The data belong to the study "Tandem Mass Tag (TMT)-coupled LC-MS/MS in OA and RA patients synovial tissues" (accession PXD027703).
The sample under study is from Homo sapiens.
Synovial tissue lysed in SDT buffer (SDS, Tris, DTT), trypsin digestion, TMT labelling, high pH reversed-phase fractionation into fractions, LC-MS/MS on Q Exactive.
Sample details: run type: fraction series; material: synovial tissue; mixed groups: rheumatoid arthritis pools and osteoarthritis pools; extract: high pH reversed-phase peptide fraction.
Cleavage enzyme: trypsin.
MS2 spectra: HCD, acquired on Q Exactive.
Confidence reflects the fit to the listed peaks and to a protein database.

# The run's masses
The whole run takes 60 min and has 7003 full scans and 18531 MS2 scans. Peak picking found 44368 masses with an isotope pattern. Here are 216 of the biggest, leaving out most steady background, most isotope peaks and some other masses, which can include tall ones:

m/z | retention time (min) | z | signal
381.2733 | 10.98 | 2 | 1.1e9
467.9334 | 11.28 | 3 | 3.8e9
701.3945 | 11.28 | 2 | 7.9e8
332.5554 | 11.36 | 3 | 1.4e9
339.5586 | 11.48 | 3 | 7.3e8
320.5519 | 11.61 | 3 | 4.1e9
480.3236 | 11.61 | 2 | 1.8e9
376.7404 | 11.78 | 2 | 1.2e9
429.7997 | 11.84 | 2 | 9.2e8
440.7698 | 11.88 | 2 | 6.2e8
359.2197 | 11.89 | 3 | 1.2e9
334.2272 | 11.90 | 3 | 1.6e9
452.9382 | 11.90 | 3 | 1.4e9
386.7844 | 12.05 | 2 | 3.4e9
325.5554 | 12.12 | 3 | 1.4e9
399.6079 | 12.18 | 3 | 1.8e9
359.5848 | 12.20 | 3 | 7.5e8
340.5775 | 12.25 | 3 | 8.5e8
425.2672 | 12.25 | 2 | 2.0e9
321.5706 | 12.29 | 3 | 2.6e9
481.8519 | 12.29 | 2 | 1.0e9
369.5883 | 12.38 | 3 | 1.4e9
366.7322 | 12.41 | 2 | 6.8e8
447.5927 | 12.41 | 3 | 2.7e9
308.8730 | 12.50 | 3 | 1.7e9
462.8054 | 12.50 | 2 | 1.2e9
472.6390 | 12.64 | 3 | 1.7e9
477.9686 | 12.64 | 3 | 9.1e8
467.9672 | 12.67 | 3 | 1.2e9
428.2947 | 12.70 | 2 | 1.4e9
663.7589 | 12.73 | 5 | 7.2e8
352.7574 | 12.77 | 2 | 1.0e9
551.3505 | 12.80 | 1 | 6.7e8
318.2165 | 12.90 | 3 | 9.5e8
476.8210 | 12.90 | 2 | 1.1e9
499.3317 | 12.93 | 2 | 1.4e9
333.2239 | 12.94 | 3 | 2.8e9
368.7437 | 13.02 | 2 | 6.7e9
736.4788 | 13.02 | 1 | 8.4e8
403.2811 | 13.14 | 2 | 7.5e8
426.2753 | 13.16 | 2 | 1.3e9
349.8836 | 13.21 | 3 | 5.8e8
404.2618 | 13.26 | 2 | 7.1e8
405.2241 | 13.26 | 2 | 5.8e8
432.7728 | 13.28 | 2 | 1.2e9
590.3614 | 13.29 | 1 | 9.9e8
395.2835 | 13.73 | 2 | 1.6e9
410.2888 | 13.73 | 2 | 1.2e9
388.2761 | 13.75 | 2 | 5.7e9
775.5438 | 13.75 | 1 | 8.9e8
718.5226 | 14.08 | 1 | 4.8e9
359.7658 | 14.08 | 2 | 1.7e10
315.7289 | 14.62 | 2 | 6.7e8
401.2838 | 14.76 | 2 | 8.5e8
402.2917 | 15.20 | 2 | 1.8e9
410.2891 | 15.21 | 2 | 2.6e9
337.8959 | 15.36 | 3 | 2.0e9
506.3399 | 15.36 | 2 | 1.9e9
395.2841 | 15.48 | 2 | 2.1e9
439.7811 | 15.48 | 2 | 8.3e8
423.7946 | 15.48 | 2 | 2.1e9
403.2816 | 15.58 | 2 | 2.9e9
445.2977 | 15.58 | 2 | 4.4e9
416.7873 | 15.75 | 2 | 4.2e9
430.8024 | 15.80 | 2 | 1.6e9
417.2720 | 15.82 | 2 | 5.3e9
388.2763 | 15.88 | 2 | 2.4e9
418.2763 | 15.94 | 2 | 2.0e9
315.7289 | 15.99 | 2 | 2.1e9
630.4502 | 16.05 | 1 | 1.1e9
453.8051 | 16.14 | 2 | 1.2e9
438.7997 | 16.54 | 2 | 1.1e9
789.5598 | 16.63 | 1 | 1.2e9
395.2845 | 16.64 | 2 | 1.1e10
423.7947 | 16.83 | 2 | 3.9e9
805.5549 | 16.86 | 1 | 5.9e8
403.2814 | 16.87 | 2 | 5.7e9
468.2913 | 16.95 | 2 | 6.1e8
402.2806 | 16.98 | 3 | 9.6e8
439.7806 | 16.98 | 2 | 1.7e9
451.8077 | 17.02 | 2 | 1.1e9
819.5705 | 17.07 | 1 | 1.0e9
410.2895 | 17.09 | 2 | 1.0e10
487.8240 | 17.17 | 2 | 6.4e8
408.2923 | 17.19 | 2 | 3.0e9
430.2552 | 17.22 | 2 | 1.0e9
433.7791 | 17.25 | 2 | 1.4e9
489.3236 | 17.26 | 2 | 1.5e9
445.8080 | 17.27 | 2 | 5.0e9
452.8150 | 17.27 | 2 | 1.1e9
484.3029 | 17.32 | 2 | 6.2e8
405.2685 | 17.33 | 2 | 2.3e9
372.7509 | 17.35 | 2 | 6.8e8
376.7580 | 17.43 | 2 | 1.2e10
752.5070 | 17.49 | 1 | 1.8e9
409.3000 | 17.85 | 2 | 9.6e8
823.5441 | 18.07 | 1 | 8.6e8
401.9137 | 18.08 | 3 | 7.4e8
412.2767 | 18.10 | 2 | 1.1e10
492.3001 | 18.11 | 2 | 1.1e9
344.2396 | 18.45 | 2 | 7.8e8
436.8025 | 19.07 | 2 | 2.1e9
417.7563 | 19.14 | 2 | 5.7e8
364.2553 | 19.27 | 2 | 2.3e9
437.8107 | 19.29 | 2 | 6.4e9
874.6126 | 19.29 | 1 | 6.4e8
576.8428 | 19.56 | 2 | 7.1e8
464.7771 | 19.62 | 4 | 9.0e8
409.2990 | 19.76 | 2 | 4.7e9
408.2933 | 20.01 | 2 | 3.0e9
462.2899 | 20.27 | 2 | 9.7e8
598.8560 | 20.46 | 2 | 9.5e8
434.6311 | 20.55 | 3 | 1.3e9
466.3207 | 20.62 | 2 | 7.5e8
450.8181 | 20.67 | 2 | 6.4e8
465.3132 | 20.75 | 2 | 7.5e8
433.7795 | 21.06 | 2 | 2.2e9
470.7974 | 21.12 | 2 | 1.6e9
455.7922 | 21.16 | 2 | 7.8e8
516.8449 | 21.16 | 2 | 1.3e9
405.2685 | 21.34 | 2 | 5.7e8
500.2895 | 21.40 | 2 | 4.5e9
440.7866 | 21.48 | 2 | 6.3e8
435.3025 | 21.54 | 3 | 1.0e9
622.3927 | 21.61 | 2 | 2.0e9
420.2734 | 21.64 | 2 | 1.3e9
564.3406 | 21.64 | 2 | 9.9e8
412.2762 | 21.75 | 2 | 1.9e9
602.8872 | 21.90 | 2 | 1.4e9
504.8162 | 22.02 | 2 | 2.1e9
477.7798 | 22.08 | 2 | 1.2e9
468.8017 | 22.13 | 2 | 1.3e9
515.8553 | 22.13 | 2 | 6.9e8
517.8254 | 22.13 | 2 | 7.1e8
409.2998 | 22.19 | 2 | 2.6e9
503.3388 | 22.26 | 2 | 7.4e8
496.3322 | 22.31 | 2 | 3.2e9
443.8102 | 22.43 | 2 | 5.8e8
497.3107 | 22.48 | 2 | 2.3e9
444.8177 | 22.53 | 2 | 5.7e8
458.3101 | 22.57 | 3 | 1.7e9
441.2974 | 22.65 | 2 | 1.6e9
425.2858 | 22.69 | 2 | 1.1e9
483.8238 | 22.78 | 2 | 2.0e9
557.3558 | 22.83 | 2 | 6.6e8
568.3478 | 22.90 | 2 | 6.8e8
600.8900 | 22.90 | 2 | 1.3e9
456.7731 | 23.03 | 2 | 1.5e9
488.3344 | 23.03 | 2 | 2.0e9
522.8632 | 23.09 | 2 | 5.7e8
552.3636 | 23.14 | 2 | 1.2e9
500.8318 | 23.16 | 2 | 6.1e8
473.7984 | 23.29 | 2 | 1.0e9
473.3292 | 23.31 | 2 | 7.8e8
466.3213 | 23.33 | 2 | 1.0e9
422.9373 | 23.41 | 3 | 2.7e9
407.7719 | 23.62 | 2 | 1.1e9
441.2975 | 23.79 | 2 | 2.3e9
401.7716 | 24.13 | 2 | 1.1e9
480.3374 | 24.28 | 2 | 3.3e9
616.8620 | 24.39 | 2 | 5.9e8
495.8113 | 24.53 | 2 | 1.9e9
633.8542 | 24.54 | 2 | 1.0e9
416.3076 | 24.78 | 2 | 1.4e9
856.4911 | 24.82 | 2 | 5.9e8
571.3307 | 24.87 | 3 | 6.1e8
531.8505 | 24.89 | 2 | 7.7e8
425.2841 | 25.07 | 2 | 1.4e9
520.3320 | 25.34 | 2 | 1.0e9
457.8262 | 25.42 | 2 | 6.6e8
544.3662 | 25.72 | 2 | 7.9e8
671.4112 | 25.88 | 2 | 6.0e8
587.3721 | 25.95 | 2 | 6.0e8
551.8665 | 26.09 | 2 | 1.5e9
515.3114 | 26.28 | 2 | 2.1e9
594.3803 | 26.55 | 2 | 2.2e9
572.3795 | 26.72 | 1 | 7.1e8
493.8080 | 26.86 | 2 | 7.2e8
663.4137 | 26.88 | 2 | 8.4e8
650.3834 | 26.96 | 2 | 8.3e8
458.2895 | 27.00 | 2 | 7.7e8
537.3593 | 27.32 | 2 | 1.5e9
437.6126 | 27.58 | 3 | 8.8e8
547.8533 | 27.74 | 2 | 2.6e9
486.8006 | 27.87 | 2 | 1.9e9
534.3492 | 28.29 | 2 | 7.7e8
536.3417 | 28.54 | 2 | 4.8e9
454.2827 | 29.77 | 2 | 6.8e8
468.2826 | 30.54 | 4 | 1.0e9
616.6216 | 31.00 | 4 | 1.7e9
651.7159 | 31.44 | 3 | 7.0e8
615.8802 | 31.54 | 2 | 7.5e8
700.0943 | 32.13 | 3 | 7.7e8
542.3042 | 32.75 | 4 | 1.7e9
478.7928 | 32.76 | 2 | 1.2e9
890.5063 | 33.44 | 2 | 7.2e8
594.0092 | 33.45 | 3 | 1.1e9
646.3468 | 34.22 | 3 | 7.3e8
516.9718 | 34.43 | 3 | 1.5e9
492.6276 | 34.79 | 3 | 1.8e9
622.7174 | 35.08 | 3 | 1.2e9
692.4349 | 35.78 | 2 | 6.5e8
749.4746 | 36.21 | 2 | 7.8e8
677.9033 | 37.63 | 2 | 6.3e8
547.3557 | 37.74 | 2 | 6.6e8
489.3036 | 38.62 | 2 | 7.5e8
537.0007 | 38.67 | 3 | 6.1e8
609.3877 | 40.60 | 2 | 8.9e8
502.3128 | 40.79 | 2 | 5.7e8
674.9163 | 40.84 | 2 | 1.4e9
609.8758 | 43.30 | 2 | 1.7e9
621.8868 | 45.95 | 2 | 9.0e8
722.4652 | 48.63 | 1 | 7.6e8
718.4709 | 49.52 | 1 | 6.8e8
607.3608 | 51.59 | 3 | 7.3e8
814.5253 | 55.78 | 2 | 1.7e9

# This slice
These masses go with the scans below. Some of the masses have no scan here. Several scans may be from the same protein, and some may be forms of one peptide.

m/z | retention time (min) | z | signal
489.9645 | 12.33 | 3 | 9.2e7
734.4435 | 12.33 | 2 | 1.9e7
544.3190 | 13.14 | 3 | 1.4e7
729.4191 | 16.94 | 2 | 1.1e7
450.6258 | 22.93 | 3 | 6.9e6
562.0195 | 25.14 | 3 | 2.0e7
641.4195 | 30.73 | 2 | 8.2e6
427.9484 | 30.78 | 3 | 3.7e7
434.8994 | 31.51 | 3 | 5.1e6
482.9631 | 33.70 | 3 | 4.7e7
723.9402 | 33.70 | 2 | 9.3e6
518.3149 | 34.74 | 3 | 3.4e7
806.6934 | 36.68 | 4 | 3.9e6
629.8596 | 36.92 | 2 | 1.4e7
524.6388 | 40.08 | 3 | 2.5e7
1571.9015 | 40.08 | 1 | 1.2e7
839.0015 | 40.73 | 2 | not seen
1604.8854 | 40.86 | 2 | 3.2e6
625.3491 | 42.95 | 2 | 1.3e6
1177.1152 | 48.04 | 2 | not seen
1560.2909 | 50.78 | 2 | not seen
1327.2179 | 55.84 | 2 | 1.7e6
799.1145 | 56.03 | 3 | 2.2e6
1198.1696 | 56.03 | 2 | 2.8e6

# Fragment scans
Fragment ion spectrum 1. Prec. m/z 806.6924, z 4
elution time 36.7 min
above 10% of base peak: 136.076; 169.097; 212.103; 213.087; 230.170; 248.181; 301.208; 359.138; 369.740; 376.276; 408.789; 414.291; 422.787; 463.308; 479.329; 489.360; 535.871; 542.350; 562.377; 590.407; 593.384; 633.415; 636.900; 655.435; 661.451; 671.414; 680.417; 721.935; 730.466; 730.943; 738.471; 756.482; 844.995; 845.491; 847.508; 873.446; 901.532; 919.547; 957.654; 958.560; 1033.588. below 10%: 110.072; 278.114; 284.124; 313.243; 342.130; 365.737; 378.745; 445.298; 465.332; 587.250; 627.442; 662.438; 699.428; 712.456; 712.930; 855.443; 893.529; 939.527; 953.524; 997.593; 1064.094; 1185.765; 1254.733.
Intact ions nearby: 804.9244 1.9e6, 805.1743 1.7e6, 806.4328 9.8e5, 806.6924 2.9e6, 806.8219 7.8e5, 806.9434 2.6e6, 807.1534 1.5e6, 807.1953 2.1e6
Annotation: 230.170 whole tag; 376.276 y1; 542.350 b3; 136.076 Imm-Y; 756.482 b5; 590.407 y3; 655.435 b4; 489.360 y2; 738.471 b5-H2O; 414.291 b2; 1033.588 b7; 847.508 y6; 661.451 y4; 301.208 b1; 873.446 internal PDESSK[TMT6plex]; 919.547 b6; 359.138 internal PNM[Oxidation]; 901.532 b6-H2O; 953.524 b13^2; 1254.733 y10-CH4SO; 342.130 internal PDE; 587.250 internal PNM[Oxidation]ID; 627.442 a4
Proposed peptide: [TMT6plex]-AIQLTYNPDESSK[TMT6plex]PNM[Oxidation]IDAATLK[TMT6plex]
Posterior probability: 0.99
Other possibilities: nothing close
Source protein: Fibrinogen gamma chain (FGG, P02679)

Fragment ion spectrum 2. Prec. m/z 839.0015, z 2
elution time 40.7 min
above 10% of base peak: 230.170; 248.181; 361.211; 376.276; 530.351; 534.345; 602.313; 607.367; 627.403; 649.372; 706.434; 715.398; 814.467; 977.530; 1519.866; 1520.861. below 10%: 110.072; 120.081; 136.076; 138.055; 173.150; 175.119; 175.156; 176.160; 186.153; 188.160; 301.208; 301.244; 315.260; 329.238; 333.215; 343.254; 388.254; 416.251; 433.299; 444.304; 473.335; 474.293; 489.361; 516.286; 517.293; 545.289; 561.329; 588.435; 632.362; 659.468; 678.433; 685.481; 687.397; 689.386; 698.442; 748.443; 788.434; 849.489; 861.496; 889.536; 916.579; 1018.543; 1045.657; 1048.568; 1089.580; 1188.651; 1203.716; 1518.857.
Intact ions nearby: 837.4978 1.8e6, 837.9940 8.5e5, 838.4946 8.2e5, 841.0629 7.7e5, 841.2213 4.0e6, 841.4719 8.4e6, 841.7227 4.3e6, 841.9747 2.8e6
Annotation: 230.170 whole tag; 376.276 y1; 361.211 b1; 689.386 b5; 474.293 b2; 489.361 y2; 1089.580 b9; 561.329 b3; 333.215 a1; 1018.543 b8; 632.362 b4; 659.468 y4; 1188.651 b10; 1203.716 y10; 588.435 y3; 1045.657 y8
Proposed peptide: [TMT6plex]-MLSAGVTEAVLK[TMT6plex]
Posterior probability: 0.99
Other possibilities: nothing close
Source protein: Rap1 GTPase-GDP dissociation stimulator 1 (RAP1GDS1, P52306)
Further peaks fit a co-eluting peptide: [TMT6plex]-WEGLVYAPPGK[TMT6plex], charge 2, m/z 837.99; its peaks: 433.299 y2; 530.351 y3; 545.289 b2; 602.313 b3; 627.403 y4; 698.442 y5; 715.398 b4; 814.467 b5; 977.530 b6; 1048.568 b7

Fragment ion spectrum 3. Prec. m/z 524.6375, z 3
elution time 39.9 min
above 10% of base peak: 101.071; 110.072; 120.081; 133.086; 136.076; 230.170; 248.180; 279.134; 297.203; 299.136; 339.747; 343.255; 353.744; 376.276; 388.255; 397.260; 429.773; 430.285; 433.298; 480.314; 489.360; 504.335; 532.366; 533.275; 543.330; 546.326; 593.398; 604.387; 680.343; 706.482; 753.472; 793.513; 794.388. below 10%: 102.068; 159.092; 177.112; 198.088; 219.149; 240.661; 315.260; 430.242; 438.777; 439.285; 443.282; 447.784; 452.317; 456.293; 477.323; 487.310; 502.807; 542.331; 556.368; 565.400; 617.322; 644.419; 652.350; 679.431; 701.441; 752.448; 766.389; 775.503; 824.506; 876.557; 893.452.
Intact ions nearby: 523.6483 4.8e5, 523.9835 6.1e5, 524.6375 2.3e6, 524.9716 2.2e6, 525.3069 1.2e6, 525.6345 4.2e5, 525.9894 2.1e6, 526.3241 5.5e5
Annotation: 279.134 y2; 593.398 b3; 480.314 b2; 230.170 whole tag; 706.482 b4; 136.076 Imm-Y; 297.203 b3^2; 343.255 b1; 388.255 b5-H2O^2; 110.072 Imm-H; 397.260 b5^2; 353.744 b4^2; 546.326 b8-H2O^2; 101.071 Imm-Q; 793.513 b5; 438.777 b6-H2O^2; 775.503 b5-H2O; 240.661 b2^2; 876.557 b6-H2O; 315.260 a1; 502.807 b7-H2O^2; 565.400 a3; 452.317 a2; 447.784 b6^2
Proposed peptide: [TMT6plex]-IHLISTQSAIPY
Posterior probability: 0.99
Other possibilities: nothing close
Source protein: Fibrinogen gamma chain (FGG, P02679)

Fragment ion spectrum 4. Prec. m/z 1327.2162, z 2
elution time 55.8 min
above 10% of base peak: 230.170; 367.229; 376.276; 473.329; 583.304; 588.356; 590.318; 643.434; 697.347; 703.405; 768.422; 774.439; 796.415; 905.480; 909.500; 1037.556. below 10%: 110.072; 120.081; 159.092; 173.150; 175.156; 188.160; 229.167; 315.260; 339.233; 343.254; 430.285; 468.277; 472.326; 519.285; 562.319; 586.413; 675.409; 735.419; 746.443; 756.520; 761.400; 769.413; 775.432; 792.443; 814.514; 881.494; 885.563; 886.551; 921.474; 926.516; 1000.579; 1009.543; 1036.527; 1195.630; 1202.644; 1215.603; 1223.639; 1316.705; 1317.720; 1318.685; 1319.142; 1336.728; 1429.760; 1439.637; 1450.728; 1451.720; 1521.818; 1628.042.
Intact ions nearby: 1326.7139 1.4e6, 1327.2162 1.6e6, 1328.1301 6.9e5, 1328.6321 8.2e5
Annotation: 473.329 y2; 230.170 whole tag; 376.276 y1; 583.304 b3; 796.415 b5; 1037.556 b7; 697.347 b4; 909.500 b6; 643.434 y4; 768.422 a5; 367.229 b1; 1223.639 b8; 885.563 y6; 1336.728 b9; 339.233 a1; 586.413 y3; 756.520 y5; 110.072 Imm-H; 468.277 b2; 1000.579 y7; 1317.720 prec-H2O^2; 1316.705 y10; 761.400 b11^2; 159.092 Imm-W
Proposed peptide: [TMT6plex]-HTDNVIQWLNAMDEIGLPK[TMT6plex] with an M+1 precursor
Posterior probability: 0.99
Other possibilities: nothing close
Source protein: Ras GTPase-activating-like protein IQGAP1 (IQGAP1, P46940)

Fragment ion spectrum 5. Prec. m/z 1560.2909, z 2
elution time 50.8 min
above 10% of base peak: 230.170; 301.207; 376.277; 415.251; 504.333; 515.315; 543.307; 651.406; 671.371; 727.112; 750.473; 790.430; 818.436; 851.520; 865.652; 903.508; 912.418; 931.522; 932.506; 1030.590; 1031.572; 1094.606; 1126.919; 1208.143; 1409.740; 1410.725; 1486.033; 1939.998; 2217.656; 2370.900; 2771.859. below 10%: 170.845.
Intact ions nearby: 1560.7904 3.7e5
Annotation: 931.522 b6; 818.436 b5; 651.406 y3; 671.371 b4; 230.170 whole tag; 1030.590 b7; 504.333 y2; 543.307 b3; 376.277 y1; 1409.740 y11; 415.251 b2; 750.473 y4; 851.520 y5; 515.315 a3; 301.207 b1
Proposed peptide: [TMT6plex]-ANQQFLVYC[Carbamidomethyl]EIDGSGNGWTVFQK[TMT6plex]
Posterior probability: 0.99
Other possibilities: nothing close
Source protein: Fibrinogen gamma chain (FGG, P02679)

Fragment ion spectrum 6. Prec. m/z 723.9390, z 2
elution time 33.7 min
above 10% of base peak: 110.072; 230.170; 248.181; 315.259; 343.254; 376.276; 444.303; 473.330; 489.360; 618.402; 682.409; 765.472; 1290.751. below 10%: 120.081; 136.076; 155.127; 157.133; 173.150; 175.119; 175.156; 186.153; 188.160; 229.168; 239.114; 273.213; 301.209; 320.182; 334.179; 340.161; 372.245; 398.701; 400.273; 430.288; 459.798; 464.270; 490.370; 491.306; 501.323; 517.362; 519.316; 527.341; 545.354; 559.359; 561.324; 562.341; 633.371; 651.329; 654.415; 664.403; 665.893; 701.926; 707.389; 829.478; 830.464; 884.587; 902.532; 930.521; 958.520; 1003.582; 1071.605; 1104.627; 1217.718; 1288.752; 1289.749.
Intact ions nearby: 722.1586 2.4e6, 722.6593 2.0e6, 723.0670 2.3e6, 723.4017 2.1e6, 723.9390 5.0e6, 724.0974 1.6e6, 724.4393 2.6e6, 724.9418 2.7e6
Annotation: 230.170 whole tag; 376.276 y1; 110.072 Imm-H; 343.254 b1; 765.472 y4; 315.259 a1; 489.360 y2; 618.402 y3; 682.409 b4; 444.303 b2; 545.354 b3; 902.532 y5; 958.520 b6; 1104.627 y7; 654.415 a4; 829.478 b5; 120.081 Imm-F; 1003.582 y6; 1071.605 b7; 527.341 b3-H2O; 239.114 internal TH; 930.521 a6; 340.161 internal TTH; 664.403 b4-H2O
Proposed peptide: [TMT6plex]-ITTHFELK[TMT6plex]
Posterior probability: 0.99
Other possibilities: nothing close
Source protein: GTP:AMP phosphotransferase AK3, mitochondrial (AK3, Q9UIJ7)

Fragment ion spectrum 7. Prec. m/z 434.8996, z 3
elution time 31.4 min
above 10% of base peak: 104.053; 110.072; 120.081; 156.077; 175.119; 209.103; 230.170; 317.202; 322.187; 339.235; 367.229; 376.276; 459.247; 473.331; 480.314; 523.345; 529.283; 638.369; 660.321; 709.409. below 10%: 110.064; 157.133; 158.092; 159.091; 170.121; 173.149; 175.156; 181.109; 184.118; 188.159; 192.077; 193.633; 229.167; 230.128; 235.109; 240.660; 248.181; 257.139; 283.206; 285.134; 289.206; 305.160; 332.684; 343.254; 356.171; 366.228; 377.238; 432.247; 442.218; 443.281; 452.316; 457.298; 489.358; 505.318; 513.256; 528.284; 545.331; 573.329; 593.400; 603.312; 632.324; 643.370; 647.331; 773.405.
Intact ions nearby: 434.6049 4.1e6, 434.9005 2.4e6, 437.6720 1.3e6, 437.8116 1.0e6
Annotation: 529.283 b3; 230.170 whole tag; 110.072 Imm-H; 120.081 Imm-F; 317.202 b1; 175.119 y1; 660.321 b4; 322.187 y2; 104.053 Imm-M; 459.247 y3; 230.128 y3^2; 643.370 y5; 442.218 y3-NH3; 158.092 y1-NH3; 289.206 a1; 356.171 internal AHF; 773.405 b5; 305.160 y2-NH3; 632.324 a4; 513.256 y4-NH3
Proposed peptide: [TMT6plex]-SPDMLAHFR
Posterior probability: 0.99
Other possibilities: nothing close
Source protein: AP-1 complex subunit gamma-1 (AP1G1, O43747)

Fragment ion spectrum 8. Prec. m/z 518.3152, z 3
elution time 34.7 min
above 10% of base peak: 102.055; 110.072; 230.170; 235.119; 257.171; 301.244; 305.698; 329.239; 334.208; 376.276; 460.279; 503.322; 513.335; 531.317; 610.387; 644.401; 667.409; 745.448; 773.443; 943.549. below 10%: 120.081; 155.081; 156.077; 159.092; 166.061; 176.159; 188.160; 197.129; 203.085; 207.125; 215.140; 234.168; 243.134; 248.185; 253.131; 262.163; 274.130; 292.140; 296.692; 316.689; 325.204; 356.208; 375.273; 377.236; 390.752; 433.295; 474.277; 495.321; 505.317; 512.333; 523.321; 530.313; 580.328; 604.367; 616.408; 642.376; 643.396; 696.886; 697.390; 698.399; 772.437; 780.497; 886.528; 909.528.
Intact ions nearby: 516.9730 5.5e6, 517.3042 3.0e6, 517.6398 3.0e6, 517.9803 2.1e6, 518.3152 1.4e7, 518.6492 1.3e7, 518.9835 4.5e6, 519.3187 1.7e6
Annotation: 376.276 y1; 531.317 b3; 773.443 b5; 230.170 whole tag; 257.171 y2^2; 644.401 b4; 513.335 y2; 110.072 Imm-H; 460.279 b2; 667.409 y4; 329.239 b1; 305.698 y3^2; 610.387 y3; 102.055 Imm-E; 334.208 y4^2; 745.448 a5; 943.549 b7; 235.119 internal PH; 503.322 a3; 301.244 a1; 616.408 a4; 390.752 y5^2; 886.528 b6; 780.497 y5; 207.125 internal PH-CO; 155.081 internal GP; 203.085 internal MA; 215.140 internal LE-CO; 292.140 internal GPH; 580.328 b9-H2O^2; 243.134 internal LE; 495.321 y2-H2O
Proposed peptide: [TMT6plex]-VMALELGPHK[TMT6plex]
Posterior probability: 0.99
Other possibilities: nothing close
Source protein: L-xylulose reductase (DCXR, Q7Z4W1)

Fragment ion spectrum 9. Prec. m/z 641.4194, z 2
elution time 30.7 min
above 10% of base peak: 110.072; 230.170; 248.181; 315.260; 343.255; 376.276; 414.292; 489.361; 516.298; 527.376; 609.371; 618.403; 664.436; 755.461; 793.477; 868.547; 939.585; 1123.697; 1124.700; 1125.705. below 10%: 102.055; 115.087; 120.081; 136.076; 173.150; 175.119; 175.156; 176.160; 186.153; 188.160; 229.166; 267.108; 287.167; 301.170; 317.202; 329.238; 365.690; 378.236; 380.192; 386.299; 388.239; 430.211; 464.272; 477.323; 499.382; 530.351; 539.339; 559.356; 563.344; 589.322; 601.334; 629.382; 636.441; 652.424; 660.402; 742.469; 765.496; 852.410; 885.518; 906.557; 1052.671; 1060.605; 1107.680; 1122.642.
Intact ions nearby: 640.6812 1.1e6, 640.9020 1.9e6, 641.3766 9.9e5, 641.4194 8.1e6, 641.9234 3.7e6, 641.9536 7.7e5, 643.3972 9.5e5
Annotation: 230.170 whole tag; 376.276 y1; 414.292 b2; 110.072 Imm-H; 343.255 b1; 755.461 y4; 527.376 b3; 489.361 y2; 618.403 y3; 315.260 a1; 793.477 b5; 664.436 b4; 939.585 y6; 868.547 y5; 499.382 a3; 906.557 b6; 636.441 a4; 386.299 a2; 267.108 internal HE; 388.239 b5-H2O^2; 102.055 Imm-E; 378.236 y4^2; 380.192 internal LHE
Proposed peptide: [TMT6plex]-LALHELK[TMT6plex]
Posterior probability: 0.99
Other possibilities: nothing close
Source protein: GTP:AMP phosphotransferase AK3, mitochondrial (AK3, Q9UIJ7)

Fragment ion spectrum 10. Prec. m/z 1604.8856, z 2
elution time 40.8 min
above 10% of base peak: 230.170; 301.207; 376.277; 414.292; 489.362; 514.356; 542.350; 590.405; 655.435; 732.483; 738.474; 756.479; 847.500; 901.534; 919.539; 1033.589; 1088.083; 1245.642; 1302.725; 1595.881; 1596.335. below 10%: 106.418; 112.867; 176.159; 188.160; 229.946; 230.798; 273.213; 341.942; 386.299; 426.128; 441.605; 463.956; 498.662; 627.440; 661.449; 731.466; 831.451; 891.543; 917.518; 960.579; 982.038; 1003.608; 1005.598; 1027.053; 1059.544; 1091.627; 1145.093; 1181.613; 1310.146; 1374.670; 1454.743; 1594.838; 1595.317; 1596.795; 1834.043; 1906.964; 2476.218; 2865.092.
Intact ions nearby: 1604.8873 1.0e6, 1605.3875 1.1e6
Annotation: 230.170 whole tag; 542.350 b3; 732.483 y5; 1033.589 b7; 1302.725 y10; 655.435 b4; 301.207 b1; 376.277 y1; 414.292 b2; 756.479 b5; 919.539 b6; 489.362 y2; 590.405 y3; 847.500 y6; 901.534 b6-H2O; 1088.083 y16^2; 514.356 a3; 738.474 b5-H2O; 1595.881 prec-NH3^2; 386.299 a2; 627.440 a4; 273.213 a1; 982.038 y14^2; 661.449 y4; 960.579 y7; 917.518 y13^2; 1145.093 y17^2; 1091.627 y8; 891.543 a6; 1834.043 y13
Proposed peptide: [TMT6plex]-AIQLTYNPDESSK[TMT6plex]PNMIDAATLK[TMT6plex] with an M+1 precursor
Posterior probability: 0.99
Other possibilities: nothing close
Source protein: Fibrinogen gamma chain (FGG, P02679)

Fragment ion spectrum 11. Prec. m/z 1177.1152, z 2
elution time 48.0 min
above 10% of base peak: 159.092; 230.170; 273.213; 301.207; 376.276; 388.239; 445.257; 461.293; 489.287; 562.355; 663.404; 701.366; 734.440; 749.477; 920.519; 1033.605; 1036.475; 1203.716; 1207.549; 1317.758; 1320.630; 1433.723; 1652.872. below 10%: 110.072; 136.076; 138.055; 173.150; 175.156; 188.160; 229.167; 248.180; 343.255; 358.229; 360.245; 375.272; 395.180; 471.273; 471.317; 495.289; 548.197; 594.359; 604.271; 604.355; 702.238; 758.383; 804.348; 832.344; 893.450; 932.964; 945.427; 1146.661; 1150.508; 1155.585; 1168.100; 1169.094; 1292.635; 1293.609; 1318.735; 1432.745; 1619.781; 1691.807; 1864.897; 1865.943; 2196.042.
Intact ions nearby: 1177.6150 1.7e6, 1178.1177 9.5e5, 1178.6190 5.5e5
Annotation: 230.170 whole tag; 701.366 b5; 376.276 y1; 489.287 b3; 920.519 y5; 562.355 y2; 388.239 b2; 663.404 y3; 734.440 y4; 301.207 b1; 461.293 a3; 1033.605 y6; 1036.475 b8; 1207.549 b10; 1433.723 b12; 1320.630 b11; 1652.872 y12; 159.092 Imm-W; 273.213 a1; 1317.758 y9; 1203.716 y8; 1292.635 a11; 758.383 b6; 360.245 a2; 471.273 b3-H2O; 1168.100 prec-H2O^2; 1150.508 b9; 548.197 internal PN[Deamidated]GYD; 932.964 y14^2; 136.076 Imm-Y; 1619.781 b13
Proposed peptide: [TMT6plex]-ASTPN[Deamidated]GYDNGIIWATWK[TMT6plex]
Posterior probability: 0.98
Other possibilities: nothing close
Source protein: Fibrinogen gamma chain (FGG, P02679)

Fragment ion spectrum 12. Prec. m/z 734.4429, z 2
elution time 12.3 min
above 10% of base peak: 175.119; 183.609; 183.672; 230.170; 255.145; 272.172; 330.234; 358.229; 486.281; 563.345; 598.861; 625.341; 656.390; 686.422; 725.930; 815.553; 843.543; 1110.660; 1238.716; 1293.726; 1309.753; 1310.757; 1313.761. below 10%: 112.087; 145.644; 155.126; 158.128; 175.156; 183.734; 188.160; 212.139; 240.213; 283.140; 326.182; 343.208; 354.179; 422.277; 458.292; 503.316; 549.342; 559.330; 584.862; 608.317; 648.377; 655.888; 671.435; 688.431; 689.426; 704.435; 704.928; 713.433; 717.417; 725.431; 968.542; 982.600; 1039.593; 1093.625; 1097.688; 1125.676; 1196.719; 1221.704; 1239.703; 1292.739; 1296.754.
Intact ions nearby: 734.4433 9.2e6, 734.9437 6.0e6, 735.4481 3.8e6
Annotation: 725.930 prec-NH3^2; 230.170 whole tag; 625.341 y6; 358.229 b1; 843.543 b3; 598.861 b7^2; 563.345 b6^2; 1110.660 y8; 175.119 y1; 272.172 y2; 815.553 a3; 255.145 y2-NH3; 330.234 a1; 1125.676 b6; 982.600 y7; 725.431 prec-H2O^2; 343.208 y3; 1196.719 b7; 354.179 internal PGQA; 1093.625 y8-NH3; 112.087 Imm-R-NH3; 608.317 y6-NH3; 458.292 a2; 326.182 y3-NH3; 1097.688 a6; 283.140 internal PGQ
Proposed peptide: [TMT6plex]-QQK[TMT6plex]PGQAPR
Posterior probability: 0.99
Other possibilities: nothing close
Source protein: Immunoglobulin kappa variable 3D-11 (IGKV3D-11, A0A0A0MRZ8) (or a close relative)

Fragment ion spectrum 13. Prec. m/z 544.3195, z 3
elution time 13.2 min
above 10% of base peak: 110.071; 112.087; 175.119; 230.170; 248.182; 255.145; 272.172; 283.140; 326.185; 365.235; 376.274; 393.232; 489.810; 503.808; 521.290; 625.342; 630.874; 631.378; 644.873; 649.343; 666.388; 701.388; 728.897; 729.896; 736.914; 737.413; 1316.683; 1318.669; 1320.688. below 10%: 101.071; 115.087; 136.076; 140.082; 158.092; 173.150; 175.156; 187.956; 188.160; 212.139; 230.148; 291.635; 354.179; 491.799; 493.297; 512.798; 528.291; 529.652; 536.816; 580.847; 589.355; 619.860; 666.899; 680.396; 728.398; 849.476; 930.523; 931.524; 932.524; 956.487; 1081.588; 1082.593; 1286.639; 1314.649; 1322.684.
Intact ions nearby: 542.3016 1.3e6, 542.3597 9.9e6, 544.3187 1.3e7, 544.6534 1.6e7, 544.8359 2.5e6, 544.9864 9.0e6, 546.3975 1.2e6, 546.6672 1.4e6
Relative to scan 12, the neutral mass is about 163.07 Da heavier. The peaks in common include scan 12's y1, y2 and y6. Shifted by that mass, divided by the ion's charge: that scan's b1 to 521.290 (b2 here), b6^2 to 644.873 (b7^2 here), b7^2 to 680.396 (b8^2 here).
Annotation: 230.170 whole tag; 503.808 b4^2; 625.342 y6; 255.145 y2-NH3; 644.873 b7^2; 175.119 y1; 393.232 b1; 649.343 b3; 521.290 b2; 283.140 internal PGQ; 326.185 y3-NH3; 272.172 y2; 112.087 Imm-R-NH3; 365.235 a1; 354.179 internal PGQA; 619.860 y9^2; 680.396 b8^2; 101.071 Imm-Q; 158.092 y1-NH3; 580.847 b6^2; 491.799 y7^2; 136.076 Imm-Y; 528.291 y5; 493.297 a2
Proposed peptide: [TMT6plex]-YQQK[TMT6plex]PGQAPR
Posterior probability: 0.99
Other possibilities: nothing close
Source protein: Immunoglobulin kappa variable 3D-11 (IGKV3D-11, A0A0A0MRZ8) (or a close relative)

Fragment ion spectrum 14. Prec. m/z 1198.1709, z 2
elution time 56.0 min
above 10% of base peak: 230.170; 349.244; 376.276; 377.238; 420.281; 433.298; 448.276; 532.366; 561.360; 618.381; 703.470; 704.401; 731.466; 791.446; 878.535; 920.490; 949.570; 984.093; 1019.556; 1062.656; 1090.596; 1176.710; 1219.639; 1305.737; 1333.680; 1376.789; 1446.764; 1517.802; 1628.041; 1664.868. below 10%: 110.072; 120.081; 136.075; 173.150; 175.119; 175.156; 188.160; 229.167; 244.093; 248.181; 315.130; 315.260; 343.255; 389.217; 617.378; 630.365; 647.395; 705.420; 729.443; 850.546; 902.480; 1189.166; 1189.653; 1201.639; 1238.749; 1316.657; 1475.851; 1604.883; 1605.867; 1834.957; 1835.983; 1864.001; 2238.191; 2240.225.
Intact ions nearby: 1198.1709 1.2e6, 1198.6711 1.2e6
Annotation: 230.170 whole tag; 618.381 b4; 448.276 b2; 731.466 b5; 532.366 y3; 878.535 b6; 949.570 b7; 561.360 b3; 433.298 y2; 377.238 b1; 791.446 y6; 376.276 y1; 920.490 y7; 1333.680 y11; 703.470 a5; 1062.656 b8; 1090.596 y9; 1019.556 y8; 1664.868 y14; 1517.802 y13; 349.244 a1; 1446.764 y12; 420.281 a2; 1305.737 b10; 1219.639 y10; 1376.789 b11; 1189.653 prec-NH3^2; 647.395 y4; 120.081 Imm-F; 902.480 y7-H2O; 1475.851 b12; 389.217 internal GIFA; 1189.166 prec-H2O^2; 1604.883 b13; 630.365 y4-NH3; 315.130 internal NEA; 244.093 internal NE; 1316.657 y11-NH3
Proposed peptide: [TMT6plex]-FALGIFAINEAVESGDVGK[TMT6plex]
Posterior probability: 0.99
Other possibilities: nothing close
Source protein: Ras GTPase-activating-like protein IQGAP1 (IQGAP1, P46940)

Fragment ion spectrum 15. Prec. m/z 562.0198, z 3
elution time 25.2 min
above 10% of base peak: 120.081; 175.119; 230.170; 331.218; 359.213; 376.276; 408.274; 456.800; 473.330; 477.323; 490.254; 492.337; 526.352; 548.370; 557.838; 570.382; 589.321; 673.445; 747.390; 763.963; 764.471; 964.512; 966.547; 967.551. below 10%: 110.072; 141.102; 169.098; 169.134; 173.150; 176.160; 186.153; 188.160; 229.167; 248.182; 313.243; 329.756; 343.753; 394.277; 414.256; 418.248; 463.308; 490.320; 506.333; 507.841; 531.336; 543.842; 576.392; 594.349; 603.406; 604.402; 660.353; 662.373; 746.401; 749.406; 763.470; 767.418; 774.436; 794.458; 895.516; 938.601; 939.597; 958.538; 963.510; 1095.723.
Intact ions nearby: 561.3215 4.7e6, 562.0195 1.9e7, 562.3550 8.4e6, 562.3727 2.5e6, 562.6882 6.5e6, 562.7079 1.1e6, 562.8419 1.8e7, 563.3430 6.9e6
Annotation: 230.170 whole tag; 570.382 y3; 376.276 y1; 589.321 b3; 490.254 b2; 359.213 b1; 548.370 y6^2; 473.330 y2; 557.838 b6^2; 331.218 a1; 526.352 internal PAK[TMT6plex]; 1095.723 y6
Proposed peptide: [TMT6plex]-EMVPAK[TMT6plex]PPK[TMT6plex]
Posterior probability: 0.99
Other possibilities: nothing close
Source protein: 2-hydroxyacyl-CoA lyase 2 (ILVBL, A1L0T0)

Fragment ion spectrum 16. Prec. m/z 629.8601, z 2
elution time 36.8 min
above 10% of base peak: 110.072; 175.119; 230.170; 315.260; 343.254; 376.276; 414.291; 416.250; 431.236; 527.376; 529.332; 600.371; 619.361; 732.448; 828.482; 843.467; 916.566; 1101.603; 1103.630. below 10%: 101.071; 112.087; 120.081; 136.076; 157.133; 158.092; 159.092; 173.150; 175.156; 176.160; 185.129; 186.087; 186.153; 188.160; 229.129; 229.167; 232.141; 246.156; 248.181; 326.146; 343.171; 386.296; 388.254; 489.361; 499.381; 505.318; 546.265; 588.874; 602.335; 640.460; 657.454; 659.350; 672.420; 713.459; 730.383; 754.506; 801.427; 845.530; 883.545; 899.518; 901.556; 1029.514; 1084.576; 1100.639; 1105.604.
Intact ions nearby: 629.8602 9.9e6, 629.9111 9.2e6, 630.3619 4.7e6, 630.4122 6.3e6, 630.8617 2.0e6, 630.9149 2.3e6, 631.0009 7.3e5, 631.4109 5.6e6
Annotation: 230.170 whole tag; 431.236 y4; 828.482 b5; 600.371 b3; 175.119 y1; 416.250 b1; 843.467 y8; 529.332 b2; 158.092 y1-NH3; 730.383 y7; 388.254 a1; 713.459 b4; 899.518 b6; 112.087 Imm-R-NH3; 343.171 y3-NH3; 229.129 y2-NH3; 246.156 y2; 546.265 y5; 659.350 y6; 159.092 Imm-W
Proposed peptide: [TMT6plex]-WLAIDANAR
Posterior probability: 0.99
Other possibilities: nothing close
Source protein: Importin subunit beta-1 (KPNB1, Q14974)

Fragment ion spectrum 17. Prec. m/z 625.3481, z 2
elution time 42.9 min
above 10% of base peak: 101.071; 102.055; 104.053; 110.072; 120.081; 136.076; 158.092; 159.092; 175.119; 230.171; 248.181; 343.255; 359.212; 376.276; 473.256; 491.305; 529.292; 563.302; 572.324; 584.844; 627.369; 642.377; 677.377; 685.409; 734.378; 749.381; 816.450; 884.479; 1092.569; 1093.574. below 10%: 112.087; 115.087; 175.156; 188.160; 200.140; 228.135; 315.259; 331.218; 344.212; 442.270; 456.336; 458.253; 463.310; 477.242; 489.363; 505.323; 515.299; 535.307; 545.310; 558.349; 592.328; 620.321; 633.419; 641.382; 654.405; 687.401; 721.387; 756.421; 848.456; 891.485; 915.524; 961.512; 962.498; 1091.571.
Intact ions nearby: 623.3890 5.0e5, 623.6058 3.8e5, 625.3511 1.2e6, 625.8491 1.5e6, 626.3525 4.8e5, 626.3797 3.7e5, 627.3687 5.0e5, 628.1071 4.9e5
Annotation: 230.171 whole tag; 120.081 Imm-F; 175.119 y1; 159.092 Imm-W; 563.302 b3; 359.212 b1; 749.381 b4; 102.055 Imm-E; 158.092 y1-NH3; 687.401 y5; 891.485 y7; 848.456 b5; 962.498 b6; 535.307 a3; 721.387 a4; 331.218 a1; 112.087 Imm-R-NH3
Proposed peptide: [TMT6plex]-EGFWVNLR
Posterior probability: 0.99
Other possibilities: nothing close
Source protein: Toll-like receptor 2 (TLR2, O60603)

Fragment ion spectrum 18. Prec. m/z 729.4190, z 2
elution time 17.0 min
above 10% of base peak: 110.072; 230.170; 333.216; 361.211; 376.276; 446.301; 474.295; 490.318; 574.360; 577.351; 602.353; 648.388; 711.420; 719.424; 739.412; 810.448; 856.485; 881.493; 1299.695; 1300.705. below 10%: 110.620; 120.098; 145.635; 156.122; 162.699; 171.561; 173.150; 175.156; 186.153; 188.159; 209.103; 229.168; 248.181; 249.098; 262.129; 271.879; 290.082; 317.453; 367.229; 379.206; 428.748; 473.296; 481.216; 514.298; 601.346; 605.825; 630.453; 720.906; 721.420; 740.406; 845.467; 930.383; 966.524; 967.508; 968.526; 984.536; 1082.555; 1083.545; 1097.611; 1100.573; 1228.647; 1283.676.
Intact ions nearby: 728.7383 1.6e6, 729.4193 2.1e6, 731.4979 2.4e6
Annotation: 230.170 whole tag; 602.353 b3; 361.211 b1; 719.424 y5; 474.295 b2; 648.388 y4; 856.485 y6; 739.412 b4; 577.351 y3; 810.448 b5; 333.216 a1; 376.276 y1; 711.420 a4; 574.360 a3; 110.072 Imm-H; 490.318 y2; 881.493 b6; 446.301 a2; 984.536 y7; 967.508 y7-NH3; 720.906 prec-NH3^2; 1082.555 b8; 966.524 y7-H2O; 473.296 y2-NH3; 209.103 internal HA; 968.526 b7; 428.748 y6^2; 379.206 internal LQH
Proposed peptide: [TMT6plex]-MLQHAASNK[TMT6plex]
Posterior probability: 0.99
Other possibilities: nothing close
Source protein: Ras GTPase-activating-like protein IQGAP1 (IQGAP1, P46940)

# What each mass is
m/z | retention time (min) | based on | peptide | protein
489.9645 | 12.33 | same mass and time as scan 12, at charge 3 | [TMT6plex]-QQK[TMT6plex]PGQAPR | IGKV3D-11 (or a close relative)
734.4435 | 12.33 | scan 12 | [TMT6plex]-QQK[TMT6plex]PGQAPR | IGKV3D-11 (or a close relative)
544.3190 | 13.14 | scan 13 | [TMT6plex]-YQQK[TMT6plex]PGQAPR | IGKV3D-11 (or a close relative)
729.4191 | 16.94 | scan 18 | [TMT6plex]-MLQHAASNK[TMT6plex] | IQGAP1
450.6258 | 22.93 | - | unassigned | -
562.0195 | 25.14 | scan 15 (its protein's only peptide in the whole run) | [TMT6plex]-EMVPAK[TMT6plex]PPK[TMT6plex] | ILVBL (rests on one peptide)
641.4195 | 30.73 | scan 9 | [TMT6plex]-LALHELK[TMT6plex] | AK3
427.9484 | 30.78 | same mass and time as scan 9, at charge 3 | [TMT6plex]-LALHELK[TMT6plex] | AK3
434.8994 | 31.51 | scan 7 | [TMT6plex]-SPDMLAHFR | AP1G1
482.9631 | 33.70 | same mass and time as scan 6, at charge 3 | [TMT6plex]-ITTHFELK[TMT6plex] | AK3
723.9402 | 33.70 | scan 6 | [TMT6plex]-ITTHFELK[TMT6plex] | AK3
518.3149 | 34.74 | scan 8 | [TMT6plex]-VMALELGPHK[TMT6plex] | DCXR
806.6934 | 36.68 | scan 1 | [TMT6plex]-AIQLTYNPDESSK[TMT6plex]PNM[Oxidation]IDAATLK[TMT6plex] | FGG
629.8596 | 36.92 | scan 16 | [TMT6plex]-WLAIDANAR | KPNB1
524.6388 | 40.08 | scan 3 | [TMT6plex]-IHLISTQSAIPY | FGG
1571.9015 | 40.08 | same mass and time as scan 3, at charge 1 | [TMT6plex]-IHLISTQSAIPY | FGG
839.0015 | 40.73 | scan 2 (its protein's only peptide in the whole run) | [TMT6plex]-MLSAGVTEAVLK[TMT6plex] | RAP1GDS1 (rests on one peptide)
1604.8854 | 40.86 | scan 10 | [TMT6plex]-AIQLTYNPDESSK[TMT6plex]PNMIDAATLK[TMT6plex] with an M+1 precursor | FGG
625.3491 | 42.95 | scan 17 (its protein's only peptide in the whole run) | [TMT6plex]-EGFWVNLR | TLR2 (rests on one peptide)
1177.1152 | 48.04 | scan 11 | [TMT6plex]-ASTPN[Deamidated]GYDNGIIWATWK[TMT6plex] | FGG
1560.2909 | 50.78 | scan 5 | [TMT6plex]-ANQQFLVYC[Carbamidomethyl]EIDGSGNGWTVFQK[TMT6plex] | FGG
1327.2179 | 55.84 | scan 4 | [TMT6plex]-HTDNVIQWLNAMDEIGLPK[TMT6plex] with an M+1 precursor | IQGAP1
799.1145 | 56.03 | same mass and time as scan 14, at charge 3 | [TMT6plex]-FALGIFAINEAVESGDVGK[TMT6plex] | IQGAP1
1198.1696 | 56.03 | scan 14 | [TMT6plex]-FALGIFAINEAVESGDVGK[TMT6plex] | IQGAP1

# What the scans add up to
- Scans 1, 3, 5, 10 and 11: 4 peptides of Fibrinogen gamma chain (FGG, P02679). These scans cover residues 89-111, 200-222, 259-270 and 383-399 of its 453 residues.
- Scans 4, 14 and 18: 3 peptides of Ras GTPase-activating-like protein IQGAP1 (IQGAP1, P46940). These scans cover residues 112-130, 623-641 and 1231-1239 of its 1657 residues.
- Scans 6 and 9: 2 peptides of GTP:AMP phosphotransferase AK3, mitochondrial (AK3, Q9UIJ7). These scans cover residues 27-34 and 74-80 of its 227 residues.
- Scans 12 and 13: 2 peptides of Immunoglobulin kappa variable 3D-11 (IGKV3D-11, A0A0A0MRZ8). These scans cover residues 56-65 of its 115 residues. Each could also come from a close relative.